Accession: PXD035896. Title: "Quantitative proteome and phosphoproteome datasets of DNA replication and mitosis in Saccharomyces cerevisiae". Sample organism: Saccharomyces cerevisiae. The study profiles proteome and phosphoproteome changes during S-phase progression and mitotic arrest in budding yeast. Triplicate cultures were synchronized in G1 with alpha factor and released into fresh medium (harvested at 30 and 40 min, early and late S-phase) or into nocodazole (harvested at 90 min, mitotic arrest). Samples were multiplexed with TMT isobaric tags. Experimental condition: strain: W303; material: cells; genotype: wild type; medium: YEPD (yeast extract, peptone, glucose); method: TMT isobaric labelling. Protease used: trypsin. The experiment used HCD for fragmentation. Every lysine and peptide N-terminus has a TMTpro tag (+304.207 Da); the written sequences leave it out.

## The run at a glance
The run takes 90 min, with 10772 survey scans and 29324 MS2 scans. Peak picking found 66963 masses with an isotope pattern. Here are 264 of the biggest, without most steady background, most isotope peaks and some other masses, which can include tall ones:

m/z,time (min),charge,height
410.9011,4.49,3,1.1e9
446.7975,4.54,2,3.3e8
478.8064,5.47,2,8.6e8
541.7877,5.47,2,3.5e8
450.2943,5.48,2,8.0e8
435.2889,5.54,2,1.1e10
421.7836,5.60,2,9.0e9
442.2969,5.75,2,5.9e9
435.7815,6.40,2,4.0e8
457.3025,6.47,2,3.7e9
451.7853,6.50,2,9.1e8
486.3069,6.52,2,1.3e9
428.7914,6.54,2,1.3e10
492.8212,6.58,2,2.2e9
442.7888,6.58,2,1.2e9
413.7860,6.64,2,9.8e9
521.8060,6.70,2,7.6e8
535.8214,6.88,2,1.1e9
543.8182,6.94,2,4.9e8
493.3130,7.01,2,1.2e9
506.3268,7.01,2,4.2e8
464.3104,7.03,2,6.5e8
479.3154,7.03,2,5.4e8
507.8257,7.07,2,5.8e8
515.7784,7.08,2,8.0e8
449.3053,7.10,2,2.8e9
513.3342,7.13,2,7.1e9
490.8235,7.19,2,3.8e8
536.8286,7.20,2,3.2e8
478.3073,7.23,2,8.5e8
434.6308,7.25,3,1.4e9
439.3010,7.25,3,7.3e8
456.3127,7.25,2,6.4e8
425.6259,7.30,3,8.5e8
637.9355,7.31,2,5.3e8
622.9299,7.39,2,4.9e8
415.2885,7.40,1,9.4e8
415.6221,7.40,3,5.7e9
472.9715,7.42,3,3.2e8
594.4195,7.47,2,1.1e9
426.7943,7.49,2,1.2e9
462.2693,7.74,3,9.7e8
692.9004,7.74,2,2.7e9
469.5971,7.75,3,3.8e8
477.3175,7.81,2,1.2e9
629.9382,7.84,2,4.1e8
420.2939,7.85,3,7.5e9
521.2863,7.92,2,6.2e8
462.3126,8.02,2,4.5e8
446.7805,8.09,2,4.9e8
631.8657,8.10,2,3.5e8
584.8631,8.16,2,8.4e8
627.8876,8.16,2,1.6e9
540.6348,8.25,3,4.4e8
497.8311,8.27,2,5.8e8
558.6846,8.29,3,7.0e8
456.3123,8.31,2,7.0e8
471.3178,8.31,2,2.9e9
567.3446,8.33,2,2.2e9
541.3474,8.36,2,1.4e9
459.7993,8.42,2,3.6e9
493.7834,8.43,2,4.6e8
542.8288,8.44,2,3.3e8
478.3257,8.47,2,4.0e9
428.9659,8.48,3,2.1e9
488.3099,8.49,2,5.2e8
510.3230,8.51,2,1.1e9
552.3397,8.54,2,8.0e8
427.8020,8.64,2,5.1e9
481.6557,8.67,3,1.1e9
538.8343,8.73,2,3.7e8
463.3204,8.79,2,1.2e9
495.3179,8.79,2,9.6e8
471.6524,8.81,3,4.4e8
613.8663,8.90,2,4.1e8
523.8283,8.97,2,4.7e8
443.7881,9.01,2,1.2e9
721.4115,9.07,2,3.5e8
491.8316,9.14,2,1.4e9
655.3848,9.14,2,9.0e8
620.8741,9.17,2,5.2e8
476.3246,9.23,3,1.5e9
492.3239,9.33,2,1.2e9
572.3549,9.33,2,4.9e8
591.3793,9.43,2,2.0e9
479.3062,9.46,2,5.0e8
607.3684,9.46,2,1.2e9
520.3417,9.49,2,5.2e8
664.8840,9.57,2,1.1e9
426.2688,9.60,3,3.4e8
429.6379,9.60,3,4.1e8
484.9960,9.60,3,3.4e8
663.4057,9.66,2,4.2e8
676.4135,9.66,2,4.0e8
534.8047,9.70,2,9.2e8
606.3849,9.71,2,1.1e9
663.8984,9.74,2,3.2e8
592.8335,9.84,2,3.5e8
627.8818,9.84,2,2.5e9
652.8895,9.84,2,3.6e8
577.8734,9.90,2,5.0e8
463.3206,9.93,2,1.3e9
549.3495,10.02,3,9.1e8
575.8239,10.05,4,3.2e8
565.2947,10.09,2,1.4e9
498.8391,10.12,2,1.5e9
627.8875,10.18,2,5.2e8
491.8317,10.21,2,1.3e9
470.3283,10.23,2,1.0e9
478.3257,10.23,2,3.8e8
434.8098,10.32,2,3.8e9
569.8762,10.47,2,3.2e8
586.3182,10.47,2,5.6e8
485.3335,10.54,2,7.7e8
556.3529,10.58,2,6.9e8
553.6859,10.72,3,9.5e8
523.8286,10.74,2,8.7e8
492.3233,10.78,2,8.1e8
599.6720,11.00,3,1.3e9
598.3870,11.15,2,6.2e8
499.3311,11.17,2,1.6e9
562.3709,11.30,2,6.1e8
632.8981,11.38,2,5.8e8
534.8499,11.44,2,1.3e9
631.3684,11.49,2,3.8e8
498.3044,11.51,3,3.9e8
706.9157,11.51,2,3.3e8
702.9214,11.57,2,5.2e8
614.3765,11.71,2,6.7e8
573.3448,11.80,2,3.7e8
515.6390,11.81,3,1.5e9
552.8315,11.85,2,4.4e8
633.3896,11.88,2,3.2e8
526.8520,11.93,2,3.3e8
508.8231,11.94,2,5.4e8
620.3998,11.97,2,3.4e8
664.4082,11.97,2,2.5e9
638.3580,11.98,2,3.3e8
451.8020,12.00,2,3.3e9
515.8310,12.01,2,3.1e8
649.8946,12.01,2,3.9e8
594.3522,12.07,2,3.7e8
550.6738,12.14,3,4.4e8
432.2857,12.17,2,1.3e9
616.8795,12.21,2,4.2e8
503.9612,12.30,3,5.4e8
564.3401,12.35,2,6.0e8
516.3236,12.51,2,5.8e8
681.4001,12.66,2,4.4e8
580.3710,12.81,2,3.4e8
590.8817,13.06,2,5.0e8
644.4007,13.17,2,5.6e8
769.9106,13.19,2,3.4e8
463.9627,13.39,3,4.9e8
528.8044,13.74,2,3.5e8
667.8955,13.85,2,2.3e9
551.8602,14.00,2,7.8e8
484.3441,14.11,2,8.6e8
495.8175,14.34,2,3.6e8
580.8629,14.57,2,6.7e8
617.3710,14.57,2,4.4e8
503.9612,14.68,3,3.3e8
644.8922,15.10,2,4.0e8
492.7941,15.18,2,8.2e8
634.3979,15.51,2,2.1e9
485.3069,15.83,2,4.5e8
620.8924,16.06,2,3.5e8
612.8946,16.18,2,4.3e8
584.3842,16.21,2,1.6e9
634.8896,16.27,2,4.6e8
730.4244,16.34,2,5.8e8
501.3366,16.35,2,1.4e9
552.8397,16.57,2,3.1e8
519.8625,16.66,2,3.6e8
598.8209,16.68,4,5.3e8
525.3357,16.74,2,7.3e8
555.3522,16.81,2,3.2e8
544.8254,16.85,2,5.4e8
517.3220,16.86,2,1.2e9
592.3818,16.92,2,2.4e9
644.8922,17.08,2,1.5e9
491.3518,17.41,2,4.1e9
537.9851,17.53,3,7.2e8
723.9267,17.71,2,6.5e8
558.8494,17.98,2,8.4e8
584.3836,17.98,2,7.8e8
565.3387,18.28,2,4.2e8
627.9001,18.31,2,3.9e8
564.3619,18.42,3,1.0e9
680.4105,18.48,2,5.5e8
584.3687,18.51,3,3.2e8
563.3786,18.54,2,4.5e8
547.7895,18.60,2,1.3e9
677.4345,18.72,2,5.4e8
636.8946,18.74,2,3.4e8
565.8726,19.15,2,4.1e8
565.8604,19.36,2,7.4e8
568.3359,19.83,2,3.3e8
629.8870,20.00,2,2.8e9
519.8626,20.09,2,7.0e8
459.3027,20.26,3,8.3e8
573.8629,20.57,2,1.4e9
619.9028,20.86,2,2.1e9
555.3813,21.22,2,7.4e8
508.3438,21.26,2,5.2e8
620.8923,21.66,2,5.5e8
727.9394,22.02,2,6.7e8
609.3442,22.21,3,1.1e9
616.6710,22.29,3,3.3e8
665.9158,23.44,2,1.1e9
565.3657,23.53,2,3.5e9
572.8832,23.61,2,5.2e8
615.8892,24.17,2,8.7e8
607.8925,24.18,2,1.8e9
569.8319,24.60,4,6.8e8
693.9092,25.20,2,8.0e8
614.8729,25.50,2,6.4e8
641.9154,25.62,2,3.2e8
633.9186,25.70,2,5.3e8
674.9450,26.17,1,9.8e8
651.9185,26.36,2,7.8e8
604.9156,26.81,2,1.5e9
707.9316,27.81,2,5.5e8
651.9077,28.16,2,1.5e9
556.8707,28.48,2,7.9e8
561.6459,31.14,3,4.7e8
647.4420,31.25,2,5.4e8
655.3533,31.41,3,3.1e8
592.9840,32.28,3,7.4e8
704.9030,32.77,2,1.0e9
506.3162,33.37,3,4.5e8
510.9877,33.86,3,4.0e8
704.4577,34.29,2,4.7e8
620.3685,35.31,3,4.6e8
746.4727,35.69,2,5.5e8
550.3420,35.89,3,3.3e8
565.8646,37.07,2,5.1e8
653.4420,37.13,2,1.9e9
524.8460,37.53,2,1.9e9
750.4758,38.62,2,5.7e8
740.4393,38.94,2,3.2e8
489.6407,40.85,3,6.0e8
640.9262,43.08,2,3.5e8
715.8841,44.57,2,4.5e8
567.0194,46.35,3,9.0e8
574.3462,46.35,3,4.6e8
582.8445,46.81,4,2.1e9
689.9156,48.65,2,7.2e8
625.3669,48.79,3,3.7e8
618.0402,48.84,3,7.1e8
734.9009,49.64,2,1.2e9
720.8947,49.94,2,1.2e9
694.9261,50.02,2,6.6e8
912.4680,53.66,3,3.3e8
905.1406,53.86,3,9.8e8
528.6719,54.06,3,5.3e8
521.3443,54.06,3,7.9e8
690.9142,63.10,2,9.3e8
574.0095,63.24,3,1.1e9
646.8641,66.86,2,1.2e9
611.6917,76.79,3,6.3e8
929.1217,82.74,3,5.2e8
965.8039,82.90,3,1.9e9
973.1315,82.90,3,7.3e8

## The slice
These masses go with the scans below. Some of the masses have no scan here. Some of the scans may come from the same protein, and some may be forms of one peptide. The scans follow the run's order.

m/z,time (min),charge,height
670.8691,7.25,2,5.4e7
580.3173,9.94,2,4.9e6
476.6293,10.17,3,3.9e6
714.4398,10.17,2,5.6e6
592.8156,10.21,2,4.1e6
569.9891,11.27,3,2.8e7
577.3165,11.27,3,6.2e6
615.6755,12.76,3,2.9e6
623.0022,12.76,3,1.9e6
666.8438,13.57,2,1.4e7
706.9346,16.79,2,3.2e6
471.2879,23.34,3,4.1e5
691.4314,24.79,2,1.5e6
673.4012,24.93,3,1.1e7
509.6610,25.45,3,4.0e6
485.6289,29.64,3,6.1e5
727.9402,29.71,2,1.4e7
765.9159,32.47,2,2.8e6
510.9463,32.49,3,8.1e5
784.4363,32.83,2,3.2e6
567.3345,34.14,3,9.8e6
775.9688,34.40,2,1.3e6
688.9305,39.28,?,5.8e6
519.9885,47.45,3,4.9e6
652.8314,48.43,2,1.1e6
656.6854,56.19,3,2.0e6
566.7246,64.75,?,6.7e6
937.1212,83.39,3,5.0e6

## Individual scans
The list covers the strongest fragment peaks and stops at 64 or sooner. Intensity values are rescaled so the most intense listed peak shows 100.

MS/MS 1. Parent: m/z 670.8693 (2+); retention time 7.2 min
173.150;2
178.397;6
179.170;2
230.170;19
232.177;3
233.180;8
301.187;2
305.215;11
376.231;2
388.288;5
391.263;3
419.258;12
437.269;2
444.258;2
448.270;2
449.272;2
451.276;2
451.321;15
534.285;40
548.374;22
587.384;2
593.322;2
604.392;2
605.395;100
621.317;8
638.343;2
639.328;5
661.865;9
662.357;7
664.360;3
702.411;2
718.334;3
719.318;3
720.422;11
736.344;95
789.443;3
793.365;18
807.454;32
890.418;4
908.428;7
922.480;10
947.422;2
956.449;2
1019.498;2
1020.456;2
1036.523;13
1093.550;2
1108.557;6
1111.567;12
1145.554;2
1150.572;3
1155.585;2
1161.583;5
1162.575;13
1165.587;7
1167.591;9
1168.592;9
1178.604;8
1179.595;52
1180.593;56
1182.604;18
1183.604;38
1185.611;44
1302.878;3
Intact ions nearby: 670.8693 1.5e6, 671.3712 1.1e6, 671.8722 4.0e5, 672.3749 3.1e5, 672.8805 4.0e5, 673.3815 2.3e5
Potential peptides:
1. NDSDGPK, probability 0.99
From: Eukaryotic translation initiation factor 1A (TIF11, P38912)
Explained peaks: 605.395 y3; 736.344 b4; 534.285 b2; 807.454 y5; 548.374 y2; 793.365 b5; 451.321 y1; 419.258 b1; 720.422 y4; 305.215 tag ion; 922.480 y6; 661.865 precursor-H2O 2+; 621.317 b3; 662.357 precursor-NH3 2+; 890.418 b6; 718.334 b4-H2O; 719.318 b4-NH3; 789.443 y5-H2O; 391.263 a1; 587.384 y3-H2O; 702.411 y4-H2O; 593.322 a3

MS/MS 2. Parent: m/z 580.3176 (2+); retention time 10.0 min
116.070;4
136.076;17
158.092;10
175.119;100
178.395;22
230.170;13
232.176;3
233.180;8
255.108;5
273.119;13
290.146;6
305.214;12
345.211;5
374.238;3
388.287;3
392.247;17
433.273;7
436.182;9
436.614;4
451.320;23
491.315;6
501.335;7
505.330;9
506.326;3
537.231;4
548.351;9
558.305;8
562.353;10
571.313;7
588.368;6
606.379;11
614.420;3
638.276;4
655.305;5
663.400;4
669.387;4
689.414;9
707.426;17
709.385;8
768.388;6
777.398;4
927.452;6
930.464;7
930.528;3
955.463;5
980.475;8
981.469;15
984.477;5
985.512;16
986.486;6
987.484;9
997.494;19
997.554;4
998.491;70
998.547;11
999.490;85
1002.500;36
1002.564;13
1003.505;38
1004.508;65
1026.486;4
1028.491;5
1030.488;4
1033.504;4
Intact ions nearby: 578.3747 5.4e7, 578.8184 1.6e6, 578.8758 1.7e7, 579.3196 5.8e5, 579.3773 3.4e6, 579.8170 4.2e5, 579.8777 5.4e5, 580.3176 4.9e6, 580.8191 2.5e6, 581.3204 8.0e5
Potential peptides:
1. SLTTYDR, probability 0.99
From: cAMP-dependent protein kinase regulatory subunit (BCY1, P07278)
Explained peaks: 175.119 y1; 136.076 imm Y; 707.426 b4; 392.247 b1; 985.512 b6; 273.119 y2-NH3; 305.214 tag ion; 606.379 b3; 158.092 y1-NH3; 689.414 b4-H2O; 505.330 b2; 436.182 y3-NH3; 571.313 precursor-H2O 2+; 768.388 y6; 588.368 b3-H2O; 290.146 y2; 655.305 y5; 537.231 y4-NH3; 638.276 y5-NH3

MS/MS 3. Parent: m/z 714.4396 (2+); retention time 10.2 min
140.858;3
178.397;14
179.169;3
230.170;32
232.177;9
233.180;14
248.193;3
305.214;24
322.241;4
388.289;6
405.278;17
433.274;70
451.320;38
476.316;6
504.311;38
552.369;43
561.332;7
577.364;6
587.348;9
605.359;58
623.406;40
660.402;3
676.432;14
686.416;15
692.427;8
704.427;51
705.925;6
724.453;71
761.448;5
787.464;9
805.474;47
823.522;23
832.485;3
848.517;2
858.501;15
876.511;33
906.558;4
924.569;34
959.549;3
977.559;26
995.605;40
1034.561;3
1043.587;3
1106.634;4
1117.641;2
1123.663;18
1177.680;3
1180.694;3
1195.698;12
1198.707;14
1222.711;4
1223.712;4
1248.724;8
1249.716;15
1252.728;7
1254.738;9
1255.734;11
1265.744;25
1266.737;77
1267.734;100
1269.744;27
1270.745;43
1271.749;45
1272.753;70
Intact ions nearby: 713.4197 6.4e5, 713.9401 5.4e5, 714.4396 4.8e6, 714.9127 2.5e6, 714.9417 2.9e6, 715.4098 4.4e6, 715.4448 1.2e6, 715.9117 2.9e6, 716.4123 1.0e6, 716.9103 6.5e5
Potential peptides:
1. QATVTATK, probability 0.99
From: cAMP-dependent protein kinase regulatory subunit (BCY1, P07278)
Explained peaks: 724.453 y4; 433.274 b1; 605.359 b3; 704.427 b4; 805.474 b5; 552.369 y2; 623.406 y3; 995.605 y7; 504.311 b2; 451.320 y1; 924.569 y6; 876.511 b6; 977.559 b7; 305.214 tag ion; 823.522 y5; 405.278 a1; 858.501 b6-H2O; 686.416 b4-H2O; 676.432 a4; 787.464 b5-H2O; 587.348 b3-H2O; 577.364 a3; 705.925 precursor-NH3 2+; 476.316 a2; 906.558 y6-H2O; 959.549 b7-H2O; 848.517 a6

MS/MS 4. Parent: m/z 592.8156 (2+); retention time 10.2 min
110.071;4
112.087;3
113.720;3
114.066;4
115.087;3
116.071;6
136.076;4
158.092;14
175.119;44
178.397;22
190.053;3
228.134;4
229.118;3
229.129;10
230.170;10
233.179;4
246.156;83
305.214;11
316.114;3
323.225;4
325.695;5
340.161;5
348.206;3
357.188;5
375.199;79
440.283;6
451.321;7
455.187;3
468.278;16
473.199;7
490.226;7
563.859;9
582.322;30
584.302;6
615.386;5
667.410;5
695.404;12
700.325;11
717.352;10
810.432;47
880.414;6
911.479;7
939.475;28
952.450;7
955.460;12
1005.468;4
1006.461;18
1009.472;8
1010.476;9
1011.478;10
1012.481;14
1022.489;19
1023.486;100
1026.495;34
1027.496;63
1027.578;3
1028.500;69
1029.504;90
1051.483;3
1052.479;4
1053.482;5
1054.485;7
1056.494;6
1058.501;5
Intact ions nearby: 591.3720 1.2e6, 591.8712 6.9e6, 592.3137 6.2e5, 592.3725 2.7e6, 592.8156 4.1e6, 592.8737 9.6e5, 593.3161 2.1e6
Potential peptides:
1. YNLDEAR, probability 0.99
From: Eukaryotic translation initiation factor 1A (TIF11, P38912)
Explained peaks: 246.156 y2; 375.199 y3; 810.432 b4; 175.119 y1; 582.322 b2; 939.475 b5; 468.278 b1; 158.092 y1-NH3; 695.404 b3; 700.325 y6-NH3; 305.214 tag ion; 717.352 y6; 229.129 y2-NH3; 473.199 y4-NH3; 911.479 a5; 490.226 y4; 440.283 a1; 584.302 precursor-NH3 2+; 667.410 a3; 357.188 y3-H2O; 228.134 NL internal; 136.076 imm Y; 229.118 LD internal; 112.087 imm R-NH3; 316.114 DEA internal

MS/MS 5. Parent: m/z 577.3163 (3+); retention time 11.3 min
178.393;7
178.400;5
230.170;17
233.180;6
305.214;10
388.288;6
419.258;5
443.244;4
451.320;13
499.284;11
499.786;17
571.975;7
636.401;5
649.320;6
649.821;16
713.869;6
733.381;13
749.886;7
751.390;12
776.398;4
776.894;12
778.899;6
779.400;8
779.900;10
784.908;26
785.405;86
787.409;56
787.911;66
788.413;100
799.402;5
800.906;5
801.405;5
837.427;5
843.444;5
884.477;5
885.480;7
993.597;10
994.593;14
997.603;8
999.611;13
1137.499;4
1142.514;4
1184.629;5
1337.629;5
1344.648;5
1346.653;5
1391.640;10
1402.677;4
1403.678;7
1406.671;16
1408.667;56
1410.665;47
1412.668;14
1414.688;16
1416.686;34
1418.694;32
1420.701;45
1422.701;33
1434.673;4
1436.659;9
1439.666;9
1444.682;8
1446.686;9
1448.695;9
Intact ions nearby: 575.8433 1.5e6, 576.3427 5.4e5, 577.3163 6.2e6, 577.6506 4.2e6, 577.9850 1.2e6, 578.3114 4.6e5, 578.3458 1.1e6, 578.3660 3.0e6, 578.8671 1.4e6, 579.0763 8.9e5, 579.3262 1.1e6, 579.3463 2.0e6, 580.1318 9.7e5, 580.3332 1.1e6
Potential peptides:
1. NQGELPENAK + a sodium ion in place of a proton (+21.982 Da) (site open), probability 0.40
From: Eukaryotic translation initiation factor 1A (TIF11, P38912), if the peptide is right
Explained peaks: 733.381 b4; 451.320 y1; 499.284 y6 2+; 305.214 tag ion; 636.401 y3; 419.258 b1; 884.477 y5

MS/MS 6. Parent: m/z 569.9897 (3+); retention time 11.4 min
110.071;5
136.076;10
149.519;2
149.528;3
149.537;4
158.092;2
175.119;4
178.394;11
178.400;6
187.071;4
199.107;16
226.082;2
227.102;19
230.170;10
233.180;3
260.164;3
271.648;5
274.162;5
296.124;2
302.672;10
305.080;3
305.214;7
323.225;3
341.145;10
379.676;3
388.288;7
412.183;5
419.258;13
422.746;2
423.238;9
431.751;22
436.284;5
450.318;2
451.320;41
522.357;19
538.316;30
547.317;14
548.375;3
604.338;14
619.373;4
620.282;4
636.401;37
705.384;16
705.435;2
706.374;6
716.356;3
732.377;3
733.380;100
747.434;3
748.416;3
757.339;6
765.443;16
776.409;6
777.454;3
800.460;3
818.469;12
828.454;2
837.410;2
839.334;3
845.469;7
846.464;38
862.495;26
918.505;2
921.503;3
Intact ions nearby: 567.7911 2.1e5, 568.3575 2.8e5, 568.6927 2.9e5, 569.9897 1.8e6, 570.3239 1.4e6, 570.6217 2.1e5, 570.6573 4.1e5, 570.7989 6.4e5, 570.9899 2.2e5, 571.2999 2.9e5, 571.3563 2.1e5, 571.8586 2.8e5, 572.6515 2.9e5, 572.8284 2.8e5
Potential peptides:
1. NQGELPENAK, probability 0.99
From: Eukaryotic translation initiation factor 1A (TIF11, P38912)
Explained peaks: 733.380 b4; 451.320 y1; 846.464 b5; 636.401 y3; 862.495 y5; 431.751 y5 2+; 522.357 y2; 227.102 PE internal; 765.443 y4; 199.107 PE-CO internal; 705.384 a4; 547.317 b2; 604.338 b3; 419.258 b1; 818.469 a5; 341.145 PEN internal; 423.238 y5-NH3 2+; 305.214 tag ion; 845.469 y5-NH3; 412.183 PENA internal; 187.071 GE internal; 619.373 y3-NH3; 748.416 y4-NH3; 716.356 b4-NH3; 747.434 y4-H2O; 828.454 b5-H2O; 422.746 y5-H2O 2+

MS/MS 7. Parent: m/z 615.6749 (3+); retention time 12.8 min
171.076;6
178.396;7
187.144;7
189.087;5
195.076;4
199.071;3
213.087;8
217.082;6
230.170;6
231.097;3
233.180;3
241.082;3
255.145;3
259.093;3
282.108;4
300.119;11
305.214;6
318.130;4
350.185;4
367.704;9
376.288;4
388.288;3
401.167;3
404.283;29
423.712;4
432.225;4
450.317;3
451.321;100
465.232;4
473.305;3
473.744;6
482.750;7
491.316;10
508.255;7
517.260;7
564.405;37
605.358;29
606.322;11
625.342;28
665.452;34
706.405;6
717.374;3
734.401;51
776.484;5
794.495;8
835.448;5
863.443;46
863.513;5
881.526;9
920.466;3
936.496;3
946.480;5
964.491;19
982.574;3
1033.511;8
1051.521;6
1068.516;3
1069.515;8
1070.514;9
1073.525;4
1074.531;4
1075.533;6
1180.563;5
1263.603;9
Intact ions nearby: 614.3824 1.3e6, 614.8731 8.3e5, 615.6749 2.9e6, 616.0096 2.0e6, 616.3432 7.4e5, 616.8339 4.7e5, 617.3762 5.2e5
Potential peptides:
1. VSNEETSETIK, probability 0.99
From: Threonine synthase (THR4, P16120)
Explained peaks: 451.321 y1; 734.401 b4; 863.443 b5; 564.405 y2; 665.452 y3; 404.283 b1; 605.358 b3; 964.491 b6; 300.119 ETS-H2O internal; 491.316 b2; 1263.603 b9-H2O; 881.526 y5; 213.087 ET-H2O internal; 1033.511 b7-H2O; 794.495 y4; 217.082 SE internal; 706.405 a4; 1051.521 b7; 171.076 TS-H2O internal; 305.214 tag ion; 863.513 y5-H2O; 946.480 b6-H2O; 189.087 TS internal; 835.448 a5; 776.484 y4-H2O; 1180.563 b8; 318.130 ETS internal; 376.288 a1; 199.071 SE-H2O internal; 231.097 ET internal; 473.305 b2-H2O; 259.093 EE internal; 936.496 a6; 717.374 b4-NH3; 982.574 y6; 241.082 EE-H2O internal

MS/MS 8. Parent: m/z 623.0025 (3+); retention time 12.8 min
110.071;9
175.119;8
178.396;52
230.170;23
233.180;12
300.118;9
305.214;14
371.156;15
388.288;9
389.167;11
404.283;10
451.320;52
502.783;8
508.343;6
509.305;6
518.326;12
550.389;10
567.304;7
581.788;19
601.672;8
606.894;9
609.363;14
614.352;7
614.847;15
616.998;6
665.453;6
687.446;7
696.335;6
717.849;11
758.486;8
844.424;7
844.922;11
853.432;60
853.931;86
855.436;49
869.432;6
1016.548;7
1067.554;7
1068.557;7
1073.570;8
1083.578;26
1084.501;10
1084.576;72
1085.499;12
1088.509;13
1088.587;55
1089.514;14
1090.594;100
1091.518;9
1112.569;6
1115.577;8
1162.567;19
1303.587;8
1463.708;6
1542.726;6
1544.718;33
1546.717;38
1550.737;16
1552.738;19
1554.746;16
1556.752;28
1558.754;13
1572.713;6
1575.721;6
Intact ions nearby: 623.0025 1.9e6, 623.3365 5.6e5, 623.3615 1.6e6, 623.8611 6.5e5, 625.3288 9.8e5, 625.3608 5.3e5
Potential peptides:
1. VSNEETSETIK and a sodium ion in place of a proton (+21.982 Da), position not fixed by the fragments, probability 0.40
From: Threonine synthase (THR4, P16120), if the peptide is right
Explained peaks: 451.320 y1; 305.214 tag ion; 404.283 b1; 502.783 y6 2+; 1303.587 b9; 567.304 y7 2+; 1463.708 y10; 616.998 precursor-H2O 3+; 665.453 y3

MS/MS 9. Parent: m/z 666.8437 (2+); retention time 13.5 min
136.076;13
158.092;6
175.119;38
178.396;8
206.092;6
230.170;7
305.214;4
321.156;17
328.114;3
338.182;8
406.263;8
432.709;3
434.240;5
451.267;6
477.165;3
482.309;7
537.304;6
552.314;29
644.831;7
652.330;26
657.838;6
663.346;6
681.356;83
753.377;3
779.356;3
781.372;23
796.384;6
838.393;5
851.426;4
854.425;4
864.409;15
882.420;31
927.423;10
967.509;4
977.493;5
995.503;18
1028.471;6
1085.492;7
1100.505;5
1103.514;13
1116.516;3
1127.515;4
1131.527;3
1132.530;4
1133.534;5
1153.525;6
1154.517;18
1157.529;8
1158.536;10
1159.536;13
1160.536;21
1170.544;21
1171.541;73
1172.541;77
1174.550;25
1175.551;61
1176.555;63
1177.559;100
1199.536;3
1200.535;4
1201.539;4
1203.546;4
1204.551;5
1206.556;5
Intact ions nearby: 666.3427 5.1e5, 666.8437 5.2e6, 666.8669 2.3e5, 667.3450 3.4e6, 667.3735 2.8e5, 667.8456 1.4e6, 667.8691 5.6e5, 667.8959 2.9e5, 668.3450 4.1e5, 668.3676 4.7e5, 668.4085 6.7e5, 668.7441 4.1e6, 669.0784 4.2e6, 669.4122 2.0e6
Potential peptides:
1. TMDETLYR, probability 0.99
From: Small ribosomal subunit protein mS45 (MRPS35, P53292)
Explained peaks: 681.356 y5; 175.119 y1; 882.420 b5; 552.314 y4; 652.330 b3; 781.372 b4; 995.503 b6; 321.156 y2-NH3; 864.409 b5-H2O; 136.076 imm Y; 927.423 y7; 406.263 b1; 338.182 y2; 158.092 y1-NH3; 663.346 y5-H2O; 537.304 b2; 796.384 y6; 451.267 y3; 657.838 precursor-H2O 2+; 434.240 y3-NH3; 977.493 b6-H2O; 967.509 a6; 305.214 tag ion; 854.425 a5; 779.356 y6-NH3; 753.377 a4; 477.165 MDET internal

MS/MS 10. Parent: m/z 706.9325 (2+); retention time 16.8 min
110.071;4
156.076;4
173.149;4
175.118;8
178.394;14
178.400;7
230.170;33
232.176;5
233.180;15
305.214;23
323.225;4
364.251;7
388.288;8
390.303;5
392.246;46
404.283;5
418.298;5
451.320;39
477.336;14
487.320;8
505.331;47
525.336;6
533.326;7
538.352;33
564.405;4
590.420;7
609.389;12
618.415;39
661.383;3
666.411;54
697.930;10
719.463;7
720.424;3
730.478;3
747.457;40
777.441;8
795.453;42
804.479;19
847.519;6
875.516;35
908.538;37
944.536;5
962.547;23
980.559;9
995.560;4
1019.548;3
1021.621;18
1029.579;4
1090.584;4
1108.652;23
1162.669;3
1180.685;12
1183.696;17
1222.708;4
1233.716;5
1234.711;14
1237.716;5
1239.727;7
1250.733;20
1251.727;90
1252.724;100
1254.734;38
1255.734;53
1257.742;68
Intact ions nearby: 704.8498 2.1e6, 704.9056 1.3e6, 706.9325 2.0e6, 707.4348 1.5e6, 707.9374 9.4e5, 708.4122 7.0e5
Potential peptides:
1. SIIEGASK, probability 0.99
From: Threonine synthase (THR4, P16120)
Explained peaks: 666.411 y4; 505.331 b2; 392.246 b1; 795.453 y5; 747.457 b4; 451.320 y1; 618.415 b3; 908.538 y6; 875.516 b6; 538.352 y2; 305.214 tag ion; 962.547 b7; 804.479 b5; 1021.621 y7; 477.336 a2; 609.389 y3; 697.930 precursor-H2O 2+; 777.441 y5-H2O; 487.320 b2-H2O; 719.463 a4; 364.251 a1; 590.420 a3; 847.519 a6; 944.536 b7-H2O

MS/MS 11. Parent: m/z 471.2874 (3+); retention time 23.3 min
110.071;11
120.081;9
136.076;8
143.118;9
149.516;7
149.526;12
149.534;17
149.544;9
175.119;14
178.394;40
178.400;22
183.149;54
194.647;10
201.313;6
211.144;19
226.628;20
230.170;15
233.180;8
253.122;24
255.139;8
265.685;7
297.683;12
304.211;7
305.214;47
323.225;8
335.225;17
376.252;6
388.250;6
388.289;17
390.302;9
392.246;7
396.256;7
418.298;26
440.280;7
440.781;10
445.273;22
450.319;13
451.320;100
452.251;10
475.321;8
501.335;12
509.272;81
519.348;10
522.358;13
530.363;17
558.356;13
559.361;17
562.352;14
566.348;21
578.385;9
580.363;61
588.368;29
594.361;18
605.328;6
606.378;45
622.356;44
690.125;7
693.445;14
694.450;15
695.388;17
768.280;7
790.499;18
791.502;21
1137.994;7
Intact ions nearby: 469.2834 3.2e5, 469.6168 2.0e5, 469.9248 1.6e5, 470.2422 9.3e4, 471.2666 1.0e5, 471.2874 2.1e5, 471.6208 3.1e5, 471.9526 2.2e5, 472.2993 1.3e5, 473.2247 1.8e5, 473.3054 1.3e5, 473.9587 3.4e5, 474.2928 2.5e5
Potential peptides:
1. M(ox)GLPIEK, probability 0.99
From: Threonine synthase (THR4, P16120)
Explained peaks: 451.320 y1; 509.272 b2; 580.363 y2; 305.214 tag ion; 622.356 b3; 445.273 b2-CH4SO; 790.499 y4; 594.361 a3; 562.352 y2-H2O; 693.445 y3; 558.356 b3-CH4SO; 452.251 b1

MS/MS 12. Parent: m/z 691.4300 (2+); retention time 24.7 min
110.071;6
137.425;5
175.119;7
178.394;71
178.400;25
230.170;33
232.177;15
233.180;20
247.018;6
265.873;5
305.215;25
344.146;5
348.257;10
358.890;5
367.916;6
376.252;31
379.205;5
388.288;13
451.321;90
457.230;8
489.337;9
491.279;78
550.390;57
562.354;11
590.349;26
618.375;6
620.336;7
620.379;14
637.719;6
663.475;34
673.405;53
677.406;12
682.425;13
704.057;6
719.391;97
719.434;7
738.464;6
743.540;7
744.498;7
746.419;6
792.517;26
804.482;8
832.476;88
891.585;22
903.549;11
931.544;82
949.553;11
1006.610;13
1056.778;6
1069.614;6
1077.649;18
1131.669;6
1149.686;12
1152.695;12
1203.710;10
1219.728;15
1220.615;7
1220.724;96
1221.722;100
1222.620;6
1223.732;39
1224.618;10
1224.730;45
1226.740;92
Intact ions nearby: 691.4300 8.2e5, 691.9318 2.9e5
Potential peptides:
1. ADVELVK, probability 0.99
From: Threonine synthase (THR4, P16120)
Explained peaks: 719.391 b4; 451.321 y1; 832.476 b5; 931.544 b6; 491.279 b2; 550.390 y2; 663.475 y3; 376.252 b1; 590.349 b3; 792.517 y4; 305.215 tag ion; 891.585 y5; 1006.610 y6; 682.425 precursor-H2O 2+; 562.354 a3; 903.549 a6; 348.257 a1; 457.230 DVEL internal; 804.482 a5; 344.146 DVE internal

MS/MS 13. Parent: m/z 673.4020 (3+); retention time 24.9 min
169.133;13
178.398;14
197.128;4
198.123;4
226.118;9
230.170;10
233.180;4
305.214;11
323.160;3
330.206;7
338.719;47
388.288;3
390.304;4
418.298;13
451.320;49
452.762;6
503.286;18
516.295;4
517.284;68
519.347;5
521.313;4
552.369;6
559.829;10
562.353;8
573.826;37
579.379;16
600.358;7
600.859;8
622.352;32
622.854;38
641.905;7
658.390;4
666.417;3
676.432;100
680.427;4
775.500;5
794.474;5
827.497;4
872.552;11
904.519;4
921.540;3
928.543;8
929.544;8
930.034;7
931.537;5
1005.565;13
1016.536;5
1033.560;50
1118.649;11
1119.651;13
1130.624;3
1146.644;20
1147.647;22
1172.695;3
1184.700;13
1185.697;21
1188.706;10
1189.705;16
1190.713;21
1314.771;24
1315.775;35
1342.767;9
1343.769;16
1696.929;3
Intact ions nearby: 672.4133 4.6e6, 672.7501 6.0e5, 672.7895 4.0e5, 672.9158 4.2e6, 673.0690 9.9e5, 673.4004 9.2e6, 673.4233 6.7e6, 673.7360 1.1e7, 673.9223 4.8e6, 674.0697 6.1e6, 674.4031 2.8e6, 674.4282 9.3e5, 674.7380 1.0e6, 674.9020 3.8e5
Potential peptides:
1. RENLSEIPVPQK, probability 0.99
From: Small ribosomal subunit protein mS45 (MRPS35, P53292)
Explained peaks: 676.432 y3; 517.284 b6 2+; 1033.560 b6; 451.320 y1; 338.719 y3 2+; 622.854 b8 2+ iso1; 573.826 b7 2+; 1315.775 a9 iso1; 622.352 b8 2+; 1314.771 a9; 1147.647 b7 iso1; 1146.644 b7; 579.379 y2; 169.133 PV-CO internal; 1119.651 a7 iso1; 1005.565 a6; 1118.649 a7; 872.552 y5; 305.214 tag ion; 226.118 PQ internal; 1342.767 b9; 330.206 y3-NH3 2+; 452.762 b5 2+; 775.500 y4; 1016.536 b6-NH3; 904.519 b5; 197.128 PV internal; 198.123 PQ-CO internal

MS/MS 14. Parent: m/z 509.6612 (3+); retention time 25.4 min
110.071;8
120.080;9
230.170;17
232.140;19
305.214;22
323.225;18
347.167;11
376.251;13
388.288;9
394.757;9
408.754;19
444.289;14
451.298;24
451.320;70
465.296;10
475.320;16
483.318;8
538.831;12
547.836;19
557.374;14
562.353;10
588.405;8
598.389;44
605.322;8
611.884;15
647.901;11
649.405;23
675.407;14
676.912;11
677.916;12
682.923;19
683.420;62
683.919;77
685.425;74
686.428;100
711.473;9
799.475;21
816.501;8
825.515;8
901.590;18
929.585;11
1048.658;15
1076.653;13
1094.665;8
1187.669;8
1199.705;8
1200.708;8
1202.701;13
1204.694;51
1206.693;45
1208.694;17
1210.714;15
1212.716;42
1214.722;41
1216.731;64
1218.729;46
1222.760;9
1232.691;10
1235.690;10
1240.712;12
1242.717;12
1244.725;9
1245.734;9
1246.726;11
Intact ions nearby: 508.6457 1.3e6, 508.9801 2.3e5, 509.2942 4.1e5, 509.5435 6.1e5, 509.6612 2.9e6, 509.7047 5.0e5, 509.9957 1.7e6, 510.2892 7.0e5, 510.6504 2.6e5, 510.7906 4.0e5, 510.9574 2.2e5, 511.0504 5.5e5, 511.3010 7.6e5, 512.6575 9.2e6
Potential peptides:
1. RLQNIFK, probability 0.98
From: Small ribosomal subunit protein mS45 (MRPS35, P53292)
Explained peaks: 685.425 b3-NH3; 451.320 y1; 598.389 y2; 305.214 tag ion; 799.475 b4-NH3; 408.754 b4 2+; 901.590 a5; 1048.658 a6; 557.374 b2-NH3; 1076.653 b6; 538.831 b6 2+; 929.585 b5; 465.296 b5 2+; 120.080 imm F; 711.473 y3; 825.515 y4; 816.501 b4

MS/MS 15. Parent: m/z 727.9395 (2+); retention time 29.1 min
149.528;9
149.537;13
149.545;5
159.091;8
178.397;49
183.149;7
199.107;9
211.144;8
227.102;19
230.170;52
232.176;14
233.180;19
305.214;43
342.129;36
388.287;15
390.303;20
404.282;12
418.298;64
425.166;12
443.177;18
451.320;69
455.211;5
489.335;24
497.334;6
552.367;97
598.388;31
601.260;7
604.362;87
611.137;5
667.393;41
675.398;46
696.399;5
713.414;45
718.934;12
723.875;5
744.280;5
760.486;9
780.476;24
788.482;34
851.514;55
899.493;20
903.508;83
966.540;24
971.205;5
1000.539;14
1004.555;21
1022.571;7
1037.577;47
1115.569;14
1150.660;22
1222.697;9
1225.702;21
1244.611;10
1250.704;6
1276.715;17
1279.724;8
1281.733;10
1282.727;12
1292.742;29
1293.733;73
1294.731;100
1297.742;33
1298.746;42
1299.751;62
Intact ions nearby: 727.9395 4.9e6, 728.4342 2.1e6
Potential peptides:
1. LADALDTK, probability 0.99
From: cAMP-dependent protein kinase regulatory subunit (BCY1, P07278)
Explained peaks: 552.367 y2; 604.362 b3; 903.508 b6; 451.320 y1; 418.298 b1; 851.514 y5; 1037.577 y7; 675.398 b4; 305.214 tag ion; 667.393 y3; 788.482 b5; 489.335 b2; 966.540 y6; 780.476 y4; 1004.555 b7; 390.303 a1; 718.934 precursor-H2O 2+; 760.486 a5

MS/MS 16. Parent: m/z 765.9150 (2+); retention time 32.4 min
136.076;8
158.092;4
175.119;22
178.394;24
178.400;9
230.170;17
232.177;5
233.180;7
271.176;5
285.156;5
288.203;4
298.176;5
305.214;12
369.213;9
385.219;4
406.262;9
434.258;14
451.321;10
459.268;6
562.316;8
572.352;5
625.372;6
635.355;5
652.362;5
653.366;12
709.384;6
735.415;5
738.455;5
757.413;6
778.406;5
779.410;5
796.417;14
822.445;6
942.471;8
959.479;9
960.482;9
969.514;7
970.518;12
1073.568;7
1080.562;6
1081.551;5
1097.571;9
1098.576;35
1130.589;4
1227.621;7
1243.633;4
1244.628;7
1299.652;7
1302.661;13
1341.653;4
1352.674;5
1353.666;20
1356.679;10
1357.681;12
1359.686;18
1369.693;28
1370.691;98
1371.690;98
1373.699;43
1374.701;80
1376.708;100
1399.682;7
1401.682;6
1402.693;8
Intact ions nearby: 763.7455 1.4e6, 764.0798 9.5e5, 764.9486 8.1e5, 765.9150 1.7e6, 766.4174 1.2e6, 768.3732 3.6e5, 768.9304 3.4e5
Potential peptides:
1. EQFSYLGNLR, probability 0.99
From: Nicotinate phosphoribosyltransferase (NPT1, P39683)
Explained peaks: 175.119 y1; 796.417 b4; 434.258 b1; 305.214 tag ion; 406.262 a1; 960.482 b5 iso1; 959.479 b5; 1097.571 y9; 562.316 b2; 136.076 imm Y; 969.514 y8; 709.384 b3; 459.268 y4; 822.445 y7; 271.176 y2-NH3; 572.352 y5; 735.415 y6; 778.406 b4-H2O; 385.219 y3-NH3; 1243.633 b8; 288.203 y2; 158.092 y1-NH3

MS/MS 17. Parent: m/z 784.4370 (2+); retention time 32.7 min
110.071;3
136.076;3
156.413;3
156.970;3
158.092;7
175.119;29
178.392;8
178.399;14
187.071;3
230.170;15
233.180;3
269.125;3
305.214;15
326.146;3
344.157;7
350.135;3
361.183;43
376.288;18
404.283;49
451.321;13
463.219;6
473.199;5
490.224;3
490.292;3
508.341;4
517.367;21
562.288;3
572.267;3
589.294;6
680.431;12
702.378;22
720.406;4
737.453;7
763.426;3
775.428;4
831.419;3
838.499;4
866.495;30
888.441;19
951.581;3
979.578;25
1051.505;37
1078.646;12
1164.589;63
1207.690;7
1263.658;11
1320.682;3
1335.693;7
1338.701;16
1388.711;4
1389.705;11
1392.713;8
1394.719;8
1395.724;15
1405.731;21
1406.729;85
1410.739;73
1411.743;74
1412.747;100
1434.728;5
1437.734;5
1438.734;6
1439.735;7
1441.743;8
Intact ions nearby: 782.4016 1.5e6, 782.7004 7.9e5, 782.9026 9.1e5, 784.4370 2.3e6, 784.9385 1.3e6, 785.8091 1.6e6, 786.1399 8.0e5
Potential peptides:
1. VIYGELVEGER, probability 0.99
From: Small ribosomal subunit protein mS45 (MRPS35, P53292)
Explained peaks: 1164.589 y10; 404.283 b1; 361.183 y3; 1051.505 y9; 866.495 b5; 175.119 y1; 979.578 b6; 702.378 y6; 517.367 b2; 888.441 y8; 376.288 a1; 305.214 tag ion; 1078.646 b7; 680.431 b3; 737.453 b4; 158.092 y1-NH3; 1207.690 b8; 344.157 y3-NH3; 589.294 y5; 463.219 IYGE internal; 473.199 y4-NH3; 838.499 a5; 775.428 precursor-H2O 2+; 831.419 y7; 572.267 y5-NH3; 136.076 imm Y; 350.135 YGE internal; 490.224 y4; 187.071 GE internal; 951.581 a6

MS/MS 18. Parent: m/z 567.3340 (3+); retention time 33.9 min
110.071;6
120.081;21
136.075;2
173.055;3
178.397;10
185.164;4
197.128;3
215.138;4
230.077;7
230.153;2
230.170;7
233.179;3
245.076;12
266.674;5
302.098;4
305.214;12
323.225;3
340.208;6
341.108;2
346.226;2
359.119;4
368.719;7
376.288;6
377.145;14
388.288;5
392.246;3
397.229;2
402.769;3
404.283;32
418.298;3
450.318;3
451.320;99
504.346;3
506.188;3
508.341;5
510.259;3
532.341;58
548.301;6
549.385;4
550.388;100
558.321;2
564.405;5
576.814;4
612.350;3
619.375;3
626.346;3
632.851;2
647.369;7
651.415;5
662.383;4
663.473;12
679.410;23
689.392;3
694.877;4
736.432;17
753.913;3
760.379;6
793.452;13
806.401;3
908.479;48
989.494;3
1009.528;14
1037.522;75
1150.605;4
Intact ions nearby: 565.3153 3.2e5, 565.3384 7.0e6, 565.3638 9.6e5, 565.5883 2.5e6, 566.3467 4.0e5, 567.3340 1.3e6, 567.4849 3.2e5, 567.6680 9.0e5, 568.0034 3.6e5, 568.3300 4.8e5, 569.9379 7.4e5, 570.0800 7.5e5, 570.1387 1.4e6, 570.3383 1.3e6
Potential peptides:
1. VQFGGDEIVK, probability 0.99
From: Malate dehydrogenase, peroxisomal (MDH3, P32419)
Explained peaks: 550.388 y2; 451.320 y1; 1037.522 b7; 532.341 b2; 908.479 b6; 404.283 b1; 679.410 b3; 120.081 imm F; 736.432 b4; 377.145 FGGD internal; 1009.528 a7; 793.452 b5; 663.473 y3; 305.214 tag ion; 245.076 DE internal; 230.077 GGD internal; 376.288 a1; 651.415 a3; 302.098 GDE internal; 1150.605 b8; 662.383 b3-NH3; 359.119 GGDE internal; 504.346 a2; 173.055 GD internal

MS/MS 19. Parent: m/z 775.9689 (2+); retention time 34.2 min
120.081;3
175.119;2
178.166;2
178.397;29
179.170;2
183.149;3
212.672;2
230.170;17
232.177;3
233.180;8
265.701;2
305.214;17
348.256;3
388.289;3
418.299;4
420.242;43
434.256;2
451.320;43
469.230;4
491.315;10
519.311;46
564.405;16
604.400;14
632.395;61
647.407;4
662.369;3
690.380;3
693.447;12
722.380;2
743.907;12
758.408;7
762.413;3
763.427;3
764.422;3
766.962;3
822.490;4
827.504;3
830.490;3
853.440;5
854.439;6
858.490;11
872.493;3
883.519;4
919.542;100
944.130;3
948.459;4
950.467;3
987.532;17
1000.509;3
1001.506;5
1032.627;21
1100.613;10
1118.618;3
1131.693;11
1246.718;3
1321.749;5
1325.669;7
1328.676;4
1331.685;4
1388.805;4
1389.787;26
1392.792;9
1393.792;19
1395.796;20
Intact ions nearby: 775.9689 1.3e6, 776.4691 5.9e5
Potential peptides:
1. DVLPEELK, probability 0.99
From: Threonine synthase (THR4, P16120)
Explained peaks: 919.542 y5; 632.395 b3; 519.311 b2; 420.242 b1; 451.320 y1; 1032.627 y6; 987.532 b6; 305.214 tag ion; 564.405 y2; 604.400 a3; 693.447 y3; 858.490 b5; 1131.693 y7; 491.315 a2; 1100.613 b7; 822.490 y4; 469.230 LPEE internal; 766.962 precursor-H2O 2+; 830.490 a5

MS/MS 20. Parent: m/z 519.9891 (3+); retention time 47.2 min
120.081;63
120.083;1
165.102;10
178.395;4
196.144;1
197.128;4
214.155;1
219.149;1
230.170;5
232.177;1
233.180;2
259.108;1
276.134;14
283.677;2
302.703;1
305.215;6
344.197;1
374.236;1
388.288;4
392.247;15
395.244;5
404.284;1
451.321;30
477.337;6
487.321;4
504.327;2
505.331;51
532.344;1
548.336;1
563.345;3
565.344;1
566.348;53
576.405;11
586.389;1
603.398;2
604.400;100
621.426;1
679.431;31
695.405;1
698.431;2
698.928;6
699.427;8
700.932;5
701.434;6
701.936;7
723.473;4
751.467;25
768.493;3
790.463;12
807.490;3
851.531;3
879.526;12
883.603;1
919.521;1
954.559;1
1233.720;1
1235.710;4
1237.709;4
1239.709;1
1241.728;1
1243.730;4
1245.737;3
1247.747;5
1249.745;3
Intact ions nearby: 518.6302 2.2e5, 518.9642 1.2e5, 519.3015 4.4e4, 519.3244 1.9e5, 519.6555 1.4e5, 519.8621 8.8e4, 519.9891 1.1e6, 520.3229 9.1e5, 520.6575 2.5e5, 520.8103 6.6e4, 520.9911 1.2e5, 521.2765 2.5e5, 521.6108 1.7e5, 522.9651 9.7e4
Potential peptides:
1. SLVFQLDK, probability 0.99
From: Malate dehydrogenase, peroxisomal (MDH3, P32419)
Explained peaks: 604.400 b3; 120.081 imm F; 566.348 y2; 505.331 b2; 679.431 y3; 451.321 y1; 751.467 b4; 392.247 b1; 276.134 FQ internal; 879.526 b5; 790.463 y4-NH3; 576.405 a3; 305.215 tag ion; 477.337 a2; 395.244 y4-H2O 2+; 487.321 b2-H2O; 723.473 a4; 807.490 y4; 851.531 a5; 283.677 y2 2+; 548.336 y2-H2O; 954.559 y5; 586.389 b3-H2O

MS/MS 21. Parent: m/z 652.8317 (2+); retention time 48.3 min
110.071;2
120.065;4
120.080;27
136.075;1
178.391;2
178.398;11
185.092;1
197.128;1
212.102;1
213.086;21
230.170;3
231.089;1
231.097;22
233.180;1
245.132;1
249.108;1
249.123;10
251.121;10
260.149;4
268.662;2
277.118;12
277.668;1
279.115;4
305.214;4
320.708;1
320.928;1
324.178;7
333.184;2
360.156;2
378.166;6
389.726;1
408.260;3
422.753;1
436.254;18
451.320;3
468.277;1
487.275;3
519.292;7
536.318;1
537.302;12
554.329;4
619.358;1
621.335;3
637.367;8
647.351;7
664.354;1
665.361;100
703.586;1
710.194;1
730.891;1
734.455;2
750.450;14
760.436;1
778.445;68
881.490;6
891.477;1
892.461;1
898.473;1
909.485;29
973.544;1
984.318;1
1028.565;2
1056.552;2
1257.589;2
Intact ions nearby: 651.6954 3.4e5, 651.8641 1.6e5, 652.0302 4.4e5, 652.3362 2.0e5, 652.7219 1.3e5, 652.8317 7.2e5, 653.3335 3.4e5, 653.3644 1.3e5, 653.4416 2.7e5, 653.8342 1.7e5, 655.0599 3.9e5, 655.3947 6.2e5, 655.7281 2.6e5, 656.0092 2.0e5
Potential peptides:
1. MTQIMFET, probability 0.99
From: Actin (ACT1, P60010)
Explained peaks: 665.361 b3; 778.445 b4; 909.485 b5; 120.080 imm F; 231.097 y2-H2O; 436.254 b1; 750.450 a4; 537.302 b2; 277.118 FE internal; 249.123 FE-CO internal; 251.121 MF-CO internal; 637.367 a3; 647.351 b3-H2O; 519.292 b2-H2O; 378.166 y3-H2O; 881.490 a5; 305.214 tag ion; 120.065 y1; 279.115 MF internal; 408.260 a1; 1056.552 b6; 1028.565 a6; 249.108 y2; 892.461 b5-NH3; 760.436 b4-H2O; 245.132 IM internal; 891.477 b5-H2O

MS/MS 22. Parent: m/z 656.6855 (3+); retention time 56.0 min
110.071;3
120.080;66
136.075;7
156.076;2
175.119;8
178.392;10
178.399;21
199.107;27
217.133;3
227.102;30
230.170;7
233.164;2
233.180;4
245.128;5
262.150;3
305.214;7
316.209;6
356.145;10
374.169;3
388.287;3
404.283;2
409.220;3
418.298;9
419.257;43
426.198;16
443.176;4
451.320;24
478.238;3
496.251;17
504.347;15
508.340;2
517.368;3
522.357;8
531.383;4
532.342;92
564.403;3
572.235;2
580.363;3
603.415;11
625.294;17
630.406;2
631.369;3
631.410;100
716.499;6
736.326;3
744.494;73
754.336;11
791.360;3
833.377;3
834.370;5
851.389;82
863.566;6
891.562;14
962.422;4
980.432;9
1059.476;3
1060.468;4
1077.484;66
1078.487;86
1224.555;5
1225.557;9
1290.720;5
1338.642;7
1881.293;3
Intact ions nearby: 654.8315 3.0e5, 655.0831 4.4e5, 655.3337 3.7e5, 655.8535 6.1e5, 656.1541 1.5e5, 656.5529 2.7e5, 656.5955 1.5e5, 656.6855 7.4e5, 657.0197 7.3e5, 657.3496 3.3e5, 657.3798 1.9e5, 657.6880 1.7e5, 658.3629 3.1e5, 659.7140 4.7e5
Potential peptides:
1. NIVLFPEPEESFSR, probability 0.99
From: cAMP-dependent protein kinase regulatory subunit (BCY1, P07278)
Explained peaks: 631.410 b3; 532.342 b2; 1078.487 y9 iso1; 851.389 y7; 744.494 b4; 120.080 imm F; 1077.484 y9; 419.257 b1; 227.102 PE internal; 199.107 PE-CO internal; 625.294 y5; 496.251 y4; 426.198 y7 2+; 504.347 a2; 891.562 b5; 754.336 y6; 603.415 a3; 356.145 EPE internal; 980.432 y8; 175.119 y1; 305.214 tag ion; 716.499 a4; 863.566 a5; 1224.555 y10; 834.370 y7-NH3; 245.128 y2-NH3; 1060.468 y9-NH3; 962.422 y8-H2O; 443.176 PEES internal; 1059.476 y9-H2O; 736.326 y6-H2O; 262.150 y2; 374.169 FPE internal; 409.220 y3; 478.238 y4-H2O; 833.377 y7-H2O

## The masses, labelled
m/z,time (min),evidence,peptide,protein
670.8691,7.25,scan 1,NDSDGPK,TIF11
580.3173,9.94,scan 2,SLTTYDR,BCY1
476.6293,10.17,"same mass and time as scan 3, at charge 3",QATVTATK,BCY1
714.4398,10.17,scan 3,QATVTATK,BCY1
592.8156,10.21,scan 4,YNLDEAR,TIF11
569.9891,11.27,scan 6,NQGELPENAK,TIF11
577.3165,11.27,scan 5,"NQGELPENAK, carrying a sodium ion in place of a proton (+21.982 Da) at an undetermined site (only a guess)","TIF11, if the peptide is right"
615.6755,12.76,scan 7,VSNEETSETIK,THR4
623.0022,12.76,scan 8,VSNEETSETIK + a sodium ion in place of a proton (+21.982 Da) (site open) (only a guess),"THR4, if the peptide is right"
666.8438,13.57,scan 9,TMDETLYR,MRPS35
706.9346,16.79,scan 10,SIIEGASK,THR4
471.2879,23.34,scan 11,M(ox)GLPIEK,THR4
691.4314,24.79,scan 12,ADVELVK,THR4
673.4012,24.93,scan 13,RENLSEIPVPQK,MRPS35
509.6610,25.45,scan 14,RLQNIFK,MRPS35
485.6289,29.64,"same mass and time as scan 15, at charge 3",LADALDTK,BCY1
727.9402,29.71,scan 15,LADALDTK,BCY1
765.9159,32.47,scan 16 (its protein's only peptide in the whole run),EQFSYLGNLR,NPT1 (rests on one peptide)
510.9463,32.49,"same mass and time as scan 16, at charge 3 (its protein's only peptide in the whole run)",EQFSYLGNLR,NPT1 (rests on one peptide)
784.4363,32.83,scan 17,VIYGELVEGER,MRPS35
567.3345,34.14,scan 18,VQFGGDEIVK,MDH3
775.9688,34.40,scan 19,DVLPEELK,THR4
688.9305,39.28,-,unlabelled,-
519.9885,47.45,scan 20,SLVFQLDK,MDH3
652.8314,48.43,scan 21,MTQIMFET,ACT1
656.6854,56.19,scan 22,NIVLFPEPEESFSR,BCY1
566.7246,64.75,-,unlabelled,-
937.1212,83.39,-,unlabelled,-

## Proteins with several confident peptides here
- Scans 1, 4 and 6: 3 peptides of Eukaryotic translation initiation factor 1A (TIF11, P38912). These scans cover residues 17-23, 95-101 and 105-114 of its 153 residues. Scan 5 may belong here too.
- Scans 2, 3, 15 and 22: 4 peptides of cAMP-dependent protein kinase regulatory subunit (BCY1, P07278). These scans cover residues 58-71, 305-311, 314-321 and 378-385 of its 416 residues.
- Scans 7, 10, 11, 12 and 19: 5 peptides of Threonine synthase (THR4, P16120). These scans cover residues 291-297, 381-388, 395-405, 474-481 and 496-502 of its 514 residues. Scan 8 may belong here too.
- Scans 9, 13, 14 and 17: 4 peptides of Small ribosomal subunit protein mS45 (MRPS35, P53292). These scans cover residues 124-130, 207-214, 227-238 and 294-304 of its 345 residues.
- Scans 18 and 20: 2 peptides of Malate dehydrogenase, peroxisomal (MDH3, P32419). These scans cover residues 200-207 and 216-225 of its 343 residues.